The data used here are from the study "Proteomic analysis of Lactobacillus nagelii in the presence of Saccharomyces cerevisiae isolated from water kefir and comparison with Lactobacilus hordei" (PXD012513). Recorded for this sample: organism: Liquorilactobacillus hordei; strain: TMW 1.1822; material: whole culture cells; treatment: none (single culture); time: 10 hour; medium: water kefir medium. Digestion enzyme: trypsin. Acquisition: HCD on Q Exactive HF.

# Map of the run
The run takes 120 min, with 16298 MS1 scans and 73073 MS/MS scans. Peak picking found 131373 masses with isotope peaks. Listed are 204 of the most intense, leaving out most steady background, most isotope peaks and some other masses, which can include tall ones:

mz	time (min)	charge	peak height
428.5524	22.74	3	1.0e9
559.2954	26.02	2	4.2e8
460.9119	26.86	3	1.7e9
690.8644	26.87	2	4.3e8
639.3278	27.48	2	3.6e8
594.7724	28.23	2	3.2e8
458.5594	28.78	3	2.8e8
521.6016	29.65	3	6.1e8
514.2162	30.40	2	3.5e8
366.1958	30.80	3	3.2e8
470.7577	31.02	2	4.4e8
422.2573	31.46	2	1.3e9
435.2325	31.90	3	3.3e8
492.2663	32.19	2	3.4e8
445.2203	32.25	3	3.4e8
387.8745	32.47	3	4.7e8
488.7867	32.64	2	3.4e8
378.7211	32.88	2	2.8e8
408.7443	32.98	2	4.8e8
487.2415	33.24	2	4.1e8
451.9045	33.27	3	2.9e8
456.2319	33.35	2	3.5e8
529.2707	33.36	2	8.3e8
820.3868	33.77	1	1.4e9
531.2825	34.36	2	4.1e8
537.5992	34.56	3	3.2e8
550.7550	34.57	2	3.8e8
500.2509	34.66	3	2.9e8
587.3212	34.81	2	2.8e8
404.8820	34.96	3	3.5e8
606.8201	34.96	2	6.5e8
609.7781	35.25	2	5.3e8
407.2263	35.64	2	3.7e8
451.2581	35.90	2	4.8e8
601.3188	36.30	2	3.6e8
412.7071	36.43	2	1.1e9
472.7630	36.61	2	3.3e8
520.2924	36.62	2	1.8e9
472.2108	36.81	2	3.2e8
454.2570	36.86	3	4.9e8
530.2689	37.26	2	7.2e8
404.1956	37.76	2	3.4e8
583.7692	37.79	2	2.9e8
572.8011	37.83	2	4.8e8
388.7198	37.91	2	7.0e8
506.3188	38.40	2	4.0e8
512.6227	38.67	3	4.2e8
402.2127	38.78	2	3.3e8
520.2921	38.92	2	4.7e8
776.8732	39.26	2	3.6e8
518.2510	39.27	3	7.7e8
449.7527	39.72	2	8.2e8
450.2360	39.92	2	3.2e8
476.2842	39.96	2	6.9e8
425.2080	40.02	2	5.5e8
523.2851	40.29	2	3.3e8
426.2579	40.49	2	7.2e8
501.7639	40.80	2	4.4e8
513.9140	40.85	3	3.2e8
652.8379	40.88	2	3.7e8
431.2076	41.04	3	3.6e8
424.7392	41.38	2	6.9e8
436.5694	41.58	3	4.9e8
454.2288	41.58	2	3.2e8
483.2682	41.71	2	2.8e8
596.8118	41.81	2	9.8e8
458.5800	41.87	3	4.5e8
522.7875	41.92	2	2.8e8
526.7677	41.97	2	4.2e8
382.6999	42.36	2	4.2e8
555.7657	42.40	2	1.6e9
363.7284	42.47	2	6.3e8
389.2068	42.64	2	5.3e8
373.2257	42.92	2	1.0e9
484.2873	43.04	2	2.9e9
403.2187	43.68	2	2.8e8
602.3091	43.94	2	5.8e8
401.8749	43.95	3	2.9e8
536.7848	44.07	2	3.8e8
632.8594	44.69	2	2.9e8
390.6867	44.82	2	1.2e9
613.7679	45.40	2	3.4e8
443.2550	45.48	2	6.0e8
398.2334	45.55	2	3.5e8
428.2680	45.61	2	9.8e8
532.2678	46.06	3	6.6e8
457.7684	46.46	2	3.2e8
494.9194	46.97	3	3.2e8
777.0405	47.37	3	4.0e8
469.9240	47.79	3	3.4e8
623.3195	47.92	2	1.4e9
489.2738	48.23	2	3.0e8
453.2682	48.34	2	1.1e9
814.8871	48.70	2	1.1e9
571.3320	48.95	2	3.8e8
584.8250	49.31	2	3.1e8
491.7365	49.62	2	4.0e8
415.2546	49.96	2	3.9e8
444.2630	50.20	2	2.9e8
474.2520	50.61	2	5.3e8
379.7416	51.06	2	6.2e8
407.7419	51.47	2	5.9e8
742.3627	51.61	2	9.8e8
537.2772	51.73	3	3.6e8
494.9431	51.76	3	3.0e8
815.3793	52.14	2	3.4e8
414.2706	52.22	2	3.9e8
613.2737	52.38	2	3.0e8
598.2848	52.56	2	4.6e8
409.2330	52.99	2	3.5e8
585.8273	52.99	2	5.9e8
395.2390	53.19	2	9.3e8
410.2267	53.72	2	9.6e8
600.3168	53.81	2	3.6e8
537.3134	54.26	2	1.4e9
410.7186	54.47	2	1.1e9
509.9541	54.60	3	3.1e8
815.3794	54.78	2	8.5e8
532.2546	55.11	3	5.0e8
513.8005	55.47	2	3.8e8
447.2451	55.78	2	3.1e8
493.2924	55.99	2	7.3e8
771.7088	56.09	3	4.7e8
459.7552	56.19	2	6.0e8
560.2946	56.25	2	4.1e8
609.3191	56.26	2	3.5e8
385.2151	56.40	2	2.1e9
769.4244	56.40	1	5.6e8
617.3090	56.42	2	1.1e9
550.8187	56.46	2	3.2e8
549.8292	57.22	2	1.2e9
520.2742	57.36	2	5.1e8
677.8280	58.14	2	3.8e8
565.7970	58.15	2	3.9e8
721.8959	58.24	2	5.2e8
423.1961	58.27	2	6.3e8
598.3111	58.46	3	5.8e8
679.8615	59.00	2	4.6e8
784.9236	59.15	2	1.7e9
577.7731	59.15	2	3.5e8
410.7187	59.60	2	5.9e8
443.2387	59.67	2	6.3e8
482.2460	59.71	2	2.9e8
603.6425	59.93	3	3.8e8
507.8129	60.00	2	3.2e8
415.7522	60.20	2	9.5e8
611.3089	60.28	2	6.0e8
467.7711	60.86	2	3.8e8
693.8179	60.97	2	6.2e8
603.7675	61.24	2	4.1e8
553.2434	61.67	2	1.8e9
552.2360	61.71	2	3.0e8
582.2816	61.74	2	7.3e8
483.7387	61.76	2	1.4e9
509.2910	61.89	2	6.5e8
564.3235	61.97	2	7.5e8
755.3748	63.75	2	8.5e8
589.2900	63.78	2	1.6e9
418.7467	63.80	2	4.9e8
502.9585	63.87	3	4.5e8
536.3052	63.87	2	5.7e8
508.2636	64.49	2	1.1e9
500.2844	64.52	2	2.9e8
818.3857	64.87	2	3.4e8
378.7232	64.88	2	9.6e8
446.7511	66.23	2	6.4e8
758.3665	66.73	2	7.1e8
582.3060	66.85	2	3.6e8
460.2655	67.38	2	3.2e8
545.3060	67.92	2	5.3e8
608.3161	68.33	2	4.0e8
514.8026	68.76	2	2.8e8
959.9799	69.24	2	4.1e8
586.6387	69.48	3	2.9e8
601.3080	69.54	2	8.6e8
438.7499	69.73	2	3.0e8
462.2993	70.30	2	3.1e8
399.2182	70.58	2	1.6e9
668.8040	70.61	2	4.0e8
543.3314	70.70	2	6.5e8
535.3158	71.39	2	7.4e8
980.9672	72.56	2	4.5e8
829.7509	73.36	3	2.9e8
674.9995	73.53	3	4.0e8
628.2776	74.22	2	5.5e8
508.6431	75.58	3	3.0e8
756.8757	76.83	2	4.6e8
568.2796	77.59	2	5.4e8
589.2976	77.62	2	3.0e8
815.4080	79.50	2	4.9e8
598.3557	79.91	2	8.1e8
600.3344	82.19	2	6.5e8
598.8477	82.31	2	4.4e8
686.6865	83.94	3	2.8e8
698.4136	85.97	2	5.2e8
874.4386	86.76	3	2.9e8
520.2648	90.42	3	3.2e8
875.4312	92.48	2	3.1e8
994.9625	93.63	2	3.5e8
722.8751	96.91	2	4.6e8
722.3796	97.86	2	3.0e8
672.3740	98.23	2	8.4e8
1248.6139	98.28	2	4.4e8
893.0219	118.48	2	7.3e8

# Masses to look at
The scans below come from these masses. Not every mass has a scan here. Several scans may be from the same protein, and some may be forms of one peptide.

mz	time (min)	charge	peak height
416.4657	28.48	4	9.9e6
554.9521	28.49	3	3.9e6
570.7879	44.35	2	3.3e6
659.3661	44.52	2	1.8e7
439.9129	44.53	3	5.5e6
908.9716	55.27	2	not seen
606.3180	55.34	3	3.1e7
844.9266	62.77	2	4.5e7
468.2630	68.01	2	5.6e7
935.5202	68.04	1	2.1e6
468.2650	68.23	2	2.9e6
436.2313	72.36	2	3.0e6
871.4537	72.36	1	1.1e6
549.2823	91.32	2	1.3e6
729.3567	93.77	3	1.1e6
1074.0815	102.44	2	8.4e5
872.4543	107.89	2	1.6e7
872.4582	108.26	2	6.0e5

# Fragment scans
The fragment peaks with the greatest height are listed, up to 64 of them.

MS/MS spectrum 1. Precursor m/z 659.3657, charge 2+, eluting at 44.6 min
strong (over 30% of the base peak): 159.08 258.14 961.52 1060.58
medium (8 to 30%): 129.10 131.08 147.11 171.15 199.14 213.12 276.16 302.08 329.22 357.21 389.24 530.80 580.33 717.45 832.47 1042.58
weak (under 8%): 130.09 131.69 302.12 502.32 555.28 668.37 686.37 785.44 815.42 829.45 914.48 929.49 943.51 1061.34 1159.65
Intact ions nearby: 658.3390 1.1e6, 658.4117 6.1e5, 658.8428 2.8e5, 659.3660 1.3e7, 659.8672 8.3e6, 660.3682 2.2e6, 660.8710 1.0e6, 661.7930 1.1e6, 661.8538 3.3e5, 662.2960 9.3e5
Shortlist:
- SAVVEDSKIIEK (confidence 99%)
Source protein: Preprotein translocase subunit YajC (BSQ49_03580, A0A3Q8C913, Liquorilactobacillus hordei)
Assigned peaks:
258.14  b3
961.52  y8
1060.58  y9
159.08  b2
832.47  y7
530.80  y9++
580.33  y10++
131.08  a2
357.21  b4
147.11  y1
171.15  internal VV-CO
389.24  y3
129.10  y1-H2O
717.45  y6
276.16  y2
329.22  a4
199.14  internal VV
1042.58  b10
929.49  b9
1159.65  y10
130.09  y1-NH3
502.32  y4
943.51  y8-H2O

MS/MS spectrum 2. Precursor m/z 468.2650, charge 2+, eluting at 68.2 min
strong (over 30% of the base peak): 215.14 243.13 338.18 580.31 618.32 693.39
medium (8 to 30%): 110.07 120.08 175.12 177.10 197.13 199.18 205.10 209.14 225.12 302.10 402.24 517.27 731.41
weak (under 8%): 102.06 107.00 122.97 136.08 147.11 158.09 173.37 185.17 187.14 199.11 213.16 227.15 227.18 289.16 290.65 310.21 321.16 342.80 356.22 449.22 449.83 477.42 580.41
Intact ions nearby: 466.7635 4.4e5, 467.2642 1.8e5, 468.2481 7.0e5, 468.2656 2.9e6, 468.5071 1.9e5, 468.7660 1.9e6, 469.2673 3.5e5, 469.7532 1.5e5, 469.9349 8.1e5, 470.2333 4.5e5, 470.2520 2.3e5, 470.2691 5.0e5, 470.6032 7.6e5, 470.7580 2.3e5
Shortlist:
- ELIIEYR (confidence 90%)
Source protein: Flagellar protein FlbD (flbD, A0A0A7RLA7, Liquorilactobacillus hordei)
Assigned peaks:
580.31  y4
215.14  a2
693.39  y5
338.18  y2
243.13  b2
199.18  internal LI-CO
225.12  b2-H2O
175.12  y1
102.06  a1
136.08  Y immonium
321.16  y2-NH3
227.18  internal LI
356.22  b3
290.65  y4++
158.09  y1-NH3
449.22  y3-H2O
Probably mixed in: GFITDIGGR [z=2] - b2 205.10, y3 289.16, y4 402.24, y5 517.27, y6 618.32, y7 731.41

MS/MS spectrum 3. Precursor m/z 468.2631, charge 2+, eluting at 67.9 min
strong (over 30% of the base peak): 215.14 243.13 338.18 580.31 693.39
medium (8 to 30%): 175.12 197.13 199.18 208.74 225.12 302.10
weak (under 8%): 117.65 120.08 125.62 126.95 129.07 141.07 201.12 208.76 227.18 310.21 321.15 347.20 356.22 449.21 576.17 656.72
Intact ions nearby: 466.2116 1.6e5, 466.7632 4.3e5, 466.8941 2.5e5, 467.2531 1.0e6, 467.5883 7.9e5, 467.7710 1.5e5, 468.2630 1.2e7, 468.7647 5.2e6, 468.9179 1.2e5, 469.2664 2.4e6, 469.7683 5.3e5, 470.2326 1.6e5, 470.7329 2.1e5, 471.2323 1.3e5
The same precursor as scan 2 and at about the same time. Recurring here: that scan's b2, b3, y1, y2, y4 and y5.
Shortlist:
- ELIIEYR (confidence 98%)
Source protein: Flagellar protein FlbD (flbD, A0A0A7RLA7, Liquorilactobacillus hordei)
Assigned peaks:
580.31  y4
693.39  y5
215.14  a2
338.18  y2
243.13  b2
199.18  internal LI-CO
175.12  y1
225.12  b2-H2O
449.21  y3-H2O
321.15  y2-NH3
227.18  internal LI
347.20  y5++
356.22  b3

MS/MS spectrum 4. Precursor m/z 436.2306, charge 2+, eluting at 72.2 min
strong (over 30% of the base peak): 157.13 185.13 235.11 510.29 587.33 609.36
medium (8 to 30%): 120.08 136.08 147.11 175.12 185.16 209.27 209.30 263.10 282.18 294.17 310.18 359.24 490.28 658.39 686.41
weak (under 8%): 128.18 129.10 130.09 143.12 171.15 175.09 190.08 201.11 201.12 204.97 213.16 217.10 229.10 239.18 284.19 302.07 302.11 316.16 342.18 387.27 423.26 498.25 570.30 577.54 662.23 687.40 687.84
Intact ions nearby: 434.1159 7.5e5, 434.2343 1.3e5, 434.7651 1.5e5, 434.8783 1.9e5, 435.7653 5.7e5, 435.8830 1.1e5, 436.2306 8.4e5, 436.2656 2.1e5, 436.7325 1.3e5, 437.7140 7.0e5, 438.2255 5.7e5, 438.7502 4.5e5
Shortlist:
- DFVSLYK (confidence 99%)
Source protein: GNAT family N-acetyltransferase (BSQ49_01955, A0A3Q8CS83, Liquorilactobacillus hordei)
Assigned peaks:
235.11  a2
609.36  y5
510.29  y4
120.08  F immonium
310.18  y2
263.10  b2
136.08  Y immonium
147.11  y1
130.09  y1-NH3
129.10  y1-H2O
423.26  y3
201.12  internal SL

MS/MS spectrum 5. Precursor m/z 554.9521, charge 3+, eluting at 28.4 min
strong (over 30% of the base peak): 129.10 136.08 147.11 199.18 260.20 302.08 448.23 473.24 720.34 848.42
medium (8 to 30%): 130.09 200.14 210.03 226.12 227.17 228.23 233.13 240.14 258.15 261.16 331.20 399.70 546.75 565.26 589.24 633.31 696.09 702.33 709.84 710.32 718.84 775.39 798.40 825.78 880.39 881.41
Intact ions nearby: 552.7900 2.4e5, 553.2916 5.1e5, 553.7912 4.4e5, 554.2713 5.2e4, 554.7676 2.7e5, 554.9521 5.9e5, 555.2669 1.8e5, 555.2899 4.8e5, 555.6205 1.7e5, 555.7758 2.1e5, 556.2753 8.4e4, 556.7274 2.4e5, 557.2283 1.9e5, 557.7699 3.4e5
Shortlist:
- IIEKTDDKSEEDIK (confidence 90%)
Source protein: Preprotein translocase subunit YajC (BSQ49_03580, A0A3Q8C913, Liquorilactobacillus hordei)
Assigned peaks:
129.10  y1-H2O
199.18  a2
260.20  y2
473.24  y8-H2O++
720.34  y6
147.11  y1
130.09  y1-NH3
775.39  y13++
399.70  b7-NH3++
718.84  y12++
709.84  y12-H2O++
702.33  b12++
633.31  y5
798.40  b7-NH3
227.17  b2
710.32  y12-NH3++

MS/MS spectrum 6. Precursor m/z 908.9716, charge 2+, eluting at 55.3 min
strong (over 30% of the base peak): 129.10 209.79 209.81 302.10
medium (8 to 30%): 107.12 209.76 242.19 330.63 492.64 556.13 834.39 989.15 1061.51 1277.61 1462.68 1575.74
Shortlist:
- KILANSENLNSISEER (confidence 90%)
Source protein: Flagellar protein FlbD (flbD, A0A0A7RLA7, Liquorilactobacillus hordei)
Assigned peaks:
1462.68  y13
834.39  y7
1061.51  y9
1575.74  y14
242.19  b2
1277.61  y11

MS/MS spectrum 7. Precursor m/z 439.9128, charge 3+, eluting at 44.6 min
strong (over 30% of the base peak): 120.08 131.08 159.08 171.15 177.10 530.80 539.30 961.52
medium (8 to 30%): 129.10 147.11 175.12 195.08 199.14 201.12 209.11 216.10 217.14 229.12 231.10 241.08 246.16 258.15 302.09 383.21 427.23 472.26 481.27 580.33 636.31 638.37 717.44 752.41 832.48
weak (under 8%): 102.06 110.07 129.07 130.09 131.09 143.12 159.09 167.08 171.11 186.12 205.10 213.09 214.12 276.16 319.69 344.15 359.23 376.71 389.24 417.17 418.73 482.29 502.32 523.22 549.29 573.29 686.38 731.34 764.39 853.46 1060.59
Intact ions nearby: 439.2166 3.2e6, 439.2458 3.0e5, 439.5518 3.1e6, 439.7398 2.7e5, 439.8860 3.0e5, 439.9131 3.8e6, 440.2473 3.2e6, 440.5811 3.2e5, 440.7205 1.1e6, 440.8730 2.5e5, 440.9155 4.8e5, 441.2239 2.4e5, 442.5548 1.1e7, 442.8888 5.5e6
Same neutral mass as scan 1, at another charge and at about the same time. The peaks in common include scan 1's y2, y3, y4, y7, y8, y9, y9++ and y10++.
Shortlist:
- SAVVEDSKIIEK (confidence 99%)
Source protein: Preprotein translocase subunit YajC (BSQ49_03580, A0A3Q8C913, Liquorilactobacillus hordei)
Assigned peaks:
131.08  a2
159.08  b2
961.52  y8
530.80  y9++
481.27  y8++
472.26  y8-H2O++
129.10  y1-H2O
147.11  y1
832.48  y7
580.33  y10++
258.15  b3
359.23  y6++
502.32  y4
130.09  y1-NH3
389.24  y3
102.06  E immonium
344.15  internal VED
276.16  y2
1060.59  y9
Probably mixed in: EEGFTNVGVHAR [z=3] - y1 175.12, y2 246.16, y3 383.21, y4 482.29, y5 539.30, y6 638.37, y7 752.41, y8 853.46

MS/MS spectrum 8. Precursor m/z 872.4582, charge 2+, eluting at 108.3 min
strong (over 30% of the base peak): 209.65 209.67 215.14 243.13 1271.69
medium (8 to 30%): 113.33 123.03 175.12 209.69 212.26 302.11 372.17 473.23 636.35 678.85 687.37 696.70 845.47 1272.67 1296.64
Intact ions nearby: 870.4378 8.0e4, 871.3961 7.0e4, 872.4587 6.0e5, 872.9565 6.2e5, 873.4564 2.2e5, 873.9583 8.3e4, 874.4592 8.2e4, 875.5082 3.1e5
Shortlist:
- IEETPDTIITLIDDR (confidence 90%)
Source protein: Flagellar protein FlbD (flbD, A0A0A7RLA7, Liquorilactobacillus hordei)
Assigned peaks:
1271.69  y11
243.13  b2
215.14  a2
845.47  y7
175.12  y1
372.17  b3
473.23  b4
636.35  y11++

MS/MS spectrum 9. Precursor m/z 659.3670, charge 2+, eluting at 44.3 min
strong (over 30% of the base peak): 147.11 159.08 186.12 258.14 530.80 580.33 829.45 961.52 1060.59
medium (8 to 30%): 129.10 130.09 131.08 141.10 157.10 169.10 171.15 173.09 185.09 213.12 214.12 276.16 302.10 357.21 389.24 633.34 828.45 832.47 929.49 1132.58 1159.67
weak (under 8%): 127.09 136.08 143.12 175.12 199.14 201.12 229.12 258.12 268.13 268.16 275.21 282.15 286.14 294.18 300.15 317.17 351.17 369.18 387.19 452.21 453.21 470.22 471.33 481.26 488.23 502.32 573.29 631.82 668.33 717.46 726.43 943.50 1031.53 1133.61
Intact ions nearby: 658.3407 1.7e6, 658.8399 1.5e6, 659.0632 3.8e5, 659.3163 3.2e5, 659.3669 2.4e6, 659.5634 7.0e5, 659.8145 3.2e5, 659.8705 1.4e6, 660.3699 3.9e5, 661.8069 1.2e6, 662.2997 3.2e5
Same precursor as scan 1 and at about the same time. Shared peaks include scan 1's y3, y4, y7, y8, y9, y9++, y10 and y10++.
Shortlist:
- SAVVEDSKIIEK (confidence 99%)
Source protein: Preprotein translocase subunit YajC (BSQ49_03580, A0A3Q8C913, Liquorilactobacillus hordei)
Assigned peaks:
258.14  b3
961.52  y8
1060.59  y9
159.08  b2
530.80  y9++
580.33  y10++
147.11  y1
129.10  y1-H2O
832.47  y7
131.08  a2
130.09  y1-NH3
357.21  b4
276.16  y2
929.49  b9
389.24  y3
171.15  internal VV-CO
1159.67  y10
502.32  y4
199.14  internal VV
229.12  internal VE
201.12  internal VE-CO
Probably mixed in: SPTTTPADEVAVK [z=2] - b2 185.09, b3 286.14, b4 387.19, b5 488.23, y8 828.45

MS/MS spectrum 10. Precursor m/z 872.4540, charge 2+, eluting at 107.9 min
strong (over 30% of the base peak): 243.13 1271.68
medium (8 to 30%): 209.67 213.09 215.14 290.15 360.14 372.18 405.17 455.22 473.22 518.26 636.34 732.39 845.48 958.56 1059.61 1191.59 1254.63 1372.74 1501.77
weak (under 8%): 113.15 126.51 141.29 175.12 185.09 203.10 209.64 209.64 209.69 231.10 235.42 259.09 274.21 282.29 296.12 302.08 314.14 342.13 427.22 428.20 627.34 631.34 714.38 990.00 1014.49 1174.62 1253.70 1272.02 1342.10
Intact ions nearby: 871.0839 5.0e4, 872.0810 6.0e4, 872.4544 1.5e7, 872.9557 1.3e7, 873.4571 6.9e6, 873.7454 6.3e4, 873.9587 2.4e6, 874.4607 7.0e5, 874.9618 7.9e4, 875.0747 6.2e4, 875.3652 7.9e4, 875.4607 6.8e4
The same precursor as scan 8 and at about the same time. Shared peaks include that scan's b2, b3, b4, y1, y7, y11 and y11++.
Shortlist:
- IEETPDTIITLIDDR (confidence 99%)
Source protein: Flagellar protein FlbD (flbD, A0A0A7RLA7, Liquorilactobacillus hordei)
Assigned peaks:
1271.68  y11
243.13  b2
215.14  a2
845.48  y7
732.39  y6
372.18  b3
290.15  y2
473.22  b4
405.17  y3
636.34  y11++
518.26  y4
360.14  internal EET
1501.77  y13
1372.74  y12
958.56  y8
455.22  b4-H2O
1059.61  y9
213.09  internal PD
231.10  internal ET
342.13  internal EET-H2O
631.34  y5
427.22  internal PDTI
185.09  internal PD-CO
175.12  y1
314.14  internal TPD
1174.62  y10
714.38  y6-H2O
296.12  internal TPD-H2O
203.10  internal ET-CO
259.09  internal EE
627.34  y11-H2O++

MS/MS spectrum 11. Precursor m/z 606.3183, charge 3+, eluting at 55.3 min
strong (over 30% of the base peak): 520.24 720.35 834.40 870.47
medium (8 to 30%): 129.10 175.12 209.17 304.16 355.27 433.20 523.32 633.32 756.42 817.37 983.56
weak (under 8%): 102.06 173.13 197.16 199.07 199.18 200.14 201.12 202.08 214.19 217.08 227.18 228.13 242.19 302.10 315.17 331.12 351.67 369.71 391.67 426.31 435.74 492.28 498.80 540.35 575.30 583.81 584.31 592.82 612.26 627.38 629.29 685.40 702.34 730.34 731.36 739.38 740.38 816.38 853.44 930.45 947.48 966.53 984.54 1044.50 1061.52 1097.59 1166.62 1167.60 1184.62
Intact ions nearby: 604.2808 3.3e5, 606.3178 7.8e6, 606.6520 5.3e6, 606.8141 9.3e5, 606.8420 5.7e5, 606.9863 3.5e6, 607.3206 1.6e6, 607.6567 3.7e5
The same neutral mass as scan 6, in a different charge state and at about the same time. Recurring here: scan 6's b2, y7 and y9.
Shortlist:
- KILANSENLNSISEER (confidence 99%)
Source protein: Flagellar protein FlbD (flbD, A0A0A7RLA7, Liquorilactobacillus hordei)
Assigned peaks:
520.24  y4
720.35  y6
834.40  y7
870.47  b8
633.32  y5
304.16  y2
817.37  y7-NH3
756.42  b7
355.27  b3
983.56  b9
175.12  y1
433.20  y3
523.32  b5-NH3
173.13  internal SI-CO
816.38  y7-H2O
853.44  b8-NH3
200.14  internal NL-CO
202.08  internal NS
584.31  b11-NH3++
351.67  y6-H2O++
592.82  b11++
627.38  b6
426.31  b4
228.13  internal NL
201.12  internal SI
102.06  E immonium
217.08  internal SE
1061.52  y9
583.81  b11-H2O++
242.19  b2
1166.62  b11-H2O
947.48  y8
435.74  b8++
702.34  y6-H2O
492.28  b9++
1184.62  b11
331.12  internal NSE
540.35  b5
930.45  y8-NH3
1044.50  y9-NH3
199.18  internal IL-CO
1167.60  b11-NH3
369.71  b7-H2O++
966.53  b9-NH3
315.17  internal LNS
1097.59  b10
214.19  a2
227.18  internal IL
199.07  internal SE-H2O

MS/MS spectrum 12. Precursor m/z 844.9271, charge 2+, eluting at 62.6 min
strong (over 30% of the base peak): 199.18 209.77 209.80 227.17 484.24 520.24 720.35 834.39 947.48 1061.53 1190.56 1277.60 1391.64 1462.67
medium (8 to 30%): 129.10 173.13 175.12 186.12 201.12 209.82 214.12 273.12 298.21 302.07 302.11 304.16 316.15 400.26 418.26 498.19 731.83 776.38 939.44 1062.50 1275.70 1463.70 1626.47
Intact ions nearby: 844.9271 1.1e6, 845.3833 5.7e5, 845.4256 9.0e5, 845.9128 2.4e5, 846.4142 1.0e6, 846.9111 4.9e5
Compared with scan 6, the neutral mass is about 128.09 Da lighter. The peaks in common include scan 6's y7, y9, y11 and y13.
Shortlist:
- ILANSENLNSISEER (confidence 99%)
Source protein: Flagellar protein FlbD (flbD, A0A0A7RLA7, Liquorilactobacillus hordei)
Assigned peaks:
227.17  b2
199.18  a2
520.24  y4
1061.53  y9
834.39  y7
1462.67  y13
720.35  y6
1277.60  y11
947.48  y8
1391.64  y12
1190.56  y10
175.12  y1
298.21  b3
304.16  y2
201.12  internal SI
173.13  internal SI-CO
273.12  internal ANS

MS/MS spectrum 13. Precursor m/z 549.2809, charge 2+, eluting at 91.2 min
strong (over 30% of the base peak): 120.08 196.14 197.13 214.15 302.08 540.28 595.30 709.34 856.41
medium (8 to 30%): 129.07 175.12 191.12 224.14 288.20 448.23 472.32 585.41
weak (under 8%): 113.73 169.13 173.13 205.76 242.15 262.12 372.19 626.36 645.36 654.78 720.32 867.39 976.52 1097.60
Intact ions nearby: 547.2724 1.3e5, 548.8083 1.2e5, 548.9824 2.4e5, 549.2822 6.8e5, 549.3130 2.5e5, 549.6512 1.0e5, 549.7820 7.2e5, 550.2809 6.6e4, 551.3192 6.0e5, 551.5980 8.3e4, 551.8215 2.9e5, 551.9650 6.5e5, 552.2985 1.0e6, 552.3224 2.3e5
Shortlist:
- QIFNFC[Carbamidomethyl]LR (confidence 99%)
Source protein: GNAT family N-acetyltransferase (BSQ49_01955, A0A3Q8CS83, Liquorilactobacillus hordei)
Assigned peaks:
856.41  y6
120.08  F immonium
214.15  a2
709.34  y5
540.28  parent-H2O++
595.30  y4
175.12  y1
224.14  b2-H2O
448.23  y3
288.20  y2
262.12  internal FN
372.19  b3-NH3
242.15  b2

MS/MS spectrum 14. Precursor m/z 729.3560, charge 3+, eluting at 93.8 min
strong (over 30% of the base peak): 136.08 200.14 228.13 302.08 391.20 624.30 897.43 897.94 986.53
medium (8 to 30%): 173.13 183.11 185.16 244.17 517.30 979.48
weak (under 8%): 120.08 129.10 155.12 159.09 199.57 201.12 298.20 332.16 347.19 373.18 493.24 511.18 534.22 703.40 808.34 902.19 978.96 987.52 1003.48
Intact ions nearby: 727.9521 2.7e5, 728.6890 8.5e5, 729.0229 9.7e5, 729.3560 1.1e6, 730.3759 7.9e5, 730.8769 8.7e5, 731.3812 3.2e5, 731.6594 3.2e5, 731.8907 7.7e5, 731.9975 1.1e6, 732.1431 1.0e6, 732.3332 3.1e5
Shortlist:
- NLYPSWDAHNPWSVGLAEK as its M+2 isotope (confidence 90%)
Source protein: GNAT family N-acetyltransferase (BSQ49_01955, A0A3Q8CS83, Liquorilactobacillus hordei)
Assigned peaks:
200.14  a2
228.13  b2
136.08  Y immonium
391.20  b3
897.94  y16++ 13C
897.43  y16++
986.53  y9
517.30  y5
978.96  y17++
347.19  y3
159.09  W immonium
534.22  b9-NH3++
373.18  b3-H2O
703.40  y7
129.10  y1-H2O

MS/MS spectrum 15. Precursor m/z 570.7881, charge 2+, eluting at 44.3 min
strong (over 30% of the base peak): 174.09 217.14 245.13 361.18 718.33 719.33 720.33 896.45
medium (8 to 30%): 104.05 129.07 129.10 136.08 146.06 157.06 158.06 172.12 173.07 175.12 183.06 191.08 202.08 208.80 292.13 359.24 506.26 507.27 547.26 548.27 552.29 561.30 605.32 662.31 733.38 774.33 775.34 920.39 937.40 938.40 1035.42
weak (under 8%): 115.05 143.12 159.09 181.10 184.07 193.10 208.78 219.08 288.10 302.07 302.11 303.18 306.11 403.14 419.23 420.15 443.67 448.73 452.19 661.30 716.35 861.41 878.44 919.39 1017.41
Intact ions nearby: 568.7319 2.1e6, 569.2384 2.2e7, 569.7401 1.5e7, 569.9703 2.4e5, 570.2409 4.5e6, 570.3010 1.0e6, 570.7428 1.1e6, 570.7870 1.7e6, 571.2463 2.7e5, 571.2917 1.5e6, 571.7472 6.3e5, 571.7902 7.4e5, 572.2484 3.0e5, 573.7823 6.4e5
Shortlist:
- MIYQVSGTNK (confidence 99%)
Source protein: GNAT family N-acetyltransferase (BSQ49_01955, A0A3Q8CS83, Liquorilactobacillus hordei)
Assigned peaks:
217.14  a2
896.45  y8
245.13  b2
605.32  y6
136.08  Y immonium
506.26  y5
733.38  y7
129.10  y1-H2O
104.05  M immonium
419.23  y4
716.35  y7-NH3
448.73  y8++
878.44  y8-H2O

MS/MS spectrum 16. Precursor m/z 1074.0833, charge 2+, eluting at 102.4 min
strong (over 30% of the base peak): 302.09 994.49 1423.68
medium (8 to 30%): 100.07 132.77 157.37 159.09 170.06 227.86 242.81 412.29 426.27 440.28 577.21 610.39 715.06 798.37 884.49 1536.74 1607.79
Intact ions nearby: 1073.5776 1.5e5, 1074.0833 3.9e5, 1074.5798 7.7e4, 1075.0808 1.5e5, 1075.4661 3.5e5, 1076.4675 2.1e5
Shortlist:
- LGIGVVALSDNLPVAGASSYSR as its M+1 isotope (confidence 90%)
Source protein: GNAT family N-acetyltransferase (BSQ49_01955, A0A3Q8CS83, Liquorilactobacillus hordei)
Assigned peaks:
994.49  y10
1423.68  y14
610.39  b7
412.29  a5
1607.79  y16
440.28  b5
1536.74  y15
798.37  y8

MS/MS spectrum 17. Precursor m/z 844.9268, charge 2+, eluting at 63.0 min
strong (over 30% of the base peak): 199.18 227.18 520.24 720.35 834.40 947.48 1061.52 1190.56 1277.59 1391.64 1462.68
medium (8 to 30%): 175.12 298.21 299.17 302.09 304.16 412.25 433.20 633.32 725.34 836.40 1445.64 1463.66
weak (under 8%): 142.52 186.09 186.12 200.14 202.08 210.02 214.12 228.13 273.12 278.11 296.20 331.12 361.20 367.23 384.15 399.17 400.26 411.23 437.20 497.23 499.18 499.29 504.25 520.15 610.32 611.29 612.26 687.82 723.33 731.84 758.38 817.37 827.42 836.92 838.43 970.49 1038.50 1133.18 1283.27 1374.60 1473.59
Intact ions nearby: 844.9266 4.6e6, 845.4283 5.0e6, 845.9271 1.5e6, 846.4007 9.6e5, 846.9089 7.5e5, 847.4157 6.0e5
Same precursor as scan 12 and at about the same time. The peaks in common include that scan's y6, y7, y8, y9, y10, y11, y12 and y13.
Shortlist:
- ILANSENLNSISEER (confidence 99%)
Source protein: Flagellar protein FlbD (flbD, A0A0A7RLA7, Liquorilactobacillus hordei)
Assigned peaks:
227.18  b2
199.18  a2
834.40  y7
520.24  y4
1061.52  y9
1277.59  y11
1462.68  y13
720.35  y6
1190.56  y10
1391.64  y12
947.48  y8
298.21  b3
304.16  y2
633.32  y5
175.12  y1
433.20  y3
412.25  b4
1445.64  y13-NH3
725.34  b7-NH3
299.17  internal LAN
723.33  y13-NH3++
186.09  internal AN
817.37  y7-NH3
1374.60  y12-NH3
202.08  internal NS
273.12  internal ANS
838.43  b8-NH3
499.29  b5
228.13  internal NL
331.12  internal NSE
731.84  y13++
610.32  b6-H2O
200.14  internal NL-CO

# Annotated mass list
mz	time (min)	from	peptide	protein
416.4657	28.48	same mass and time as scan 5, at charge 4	IIEKTDDKSEEDIK	Preprotein translocase subunit YajC (A0A3Q8C913)
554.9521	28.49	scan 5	IIEKTDDKSEEDIK	Preprotein translocase subunit YajC (A0A3Q8C913)
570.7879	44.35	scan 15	MIYQVSGTNK	GNAT family N-acetyltransferase (A0A3Q8CS83)
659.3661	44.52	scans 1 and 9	SAVVEDSKIIEK	Preprotein translocase subunit YajC (A0A3Q8C913)
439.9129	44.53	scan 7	SAVVEDSKIIEK	Preprotein translocase subunit YajC (A0A3Q8C913)
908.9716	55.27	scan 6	KILANSENLNSISEER	flbD
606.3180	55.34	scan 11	KILANSENLNSISEER	flbD
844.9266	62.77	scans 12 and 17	ILANSENLNSISEER	flbD
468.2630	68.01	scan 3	ELIIEYR	flbD
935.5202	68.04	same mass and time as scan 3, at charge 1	ELIIEYR	flbD
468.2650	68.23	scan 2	ELIIEYR	flbD
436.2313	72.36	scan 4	DFVSLYK	GNAT family N-acetyltransferase (A0A3Q8CS83)
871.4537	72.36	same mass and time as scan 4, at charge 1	DFVSLYK	GNAT family N-acetyltransferase (A0A3Q8CS83)
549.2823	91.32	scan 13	QIFNFC[Carbamidomethyl]LR	GNAT family N-acetyltransferase (A0A3Q8CS83)
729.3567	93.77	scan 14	NLYPSWDAHNPWSVGLAEK as its M+2 isotope	GNAT family N-acetyltransferase (A0A3Q8CS83)
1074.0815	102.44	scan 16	LGIGVVALSDNLPVAGASSYSR as its M+1 isotope	GNAT family N-acetyltransferase (A0A3Q8CS83)
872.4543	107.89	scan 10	IEETPDTIITLIDDR	flbD
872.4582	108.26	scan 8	IEETPDTIITLIDDR	flbD

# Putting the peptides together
- Scans 1, 5, 7 and 9: 2 peptides of Preprotein translocase subunit YajC (BSQ49_03580, A0A3Q8C913, Liquorilactobacillus hordei). These scans cover residues 99-120 of its 120 residues.
- Scans 2, 3, 6, 8, 10, 11, 12 and 17: 4 peptides of Flagellar protein FlbD (flbD, A0A0A7RLA7, Liquorilactobacillus hordei). These scans cover residues 22-36, 49-55 and 57-72 of its 72 residues.
- Scans 4, 13, 14, 15 and 16: 5 peptides of GNAT family N-acetyltransferase (BSQ49_01955, A0A3Q8CS83, Liquorilactobacillus hordei). These scans cover residues 1-10, 136-143, 149-155, 163-184 and 220-238 of its 255 residues.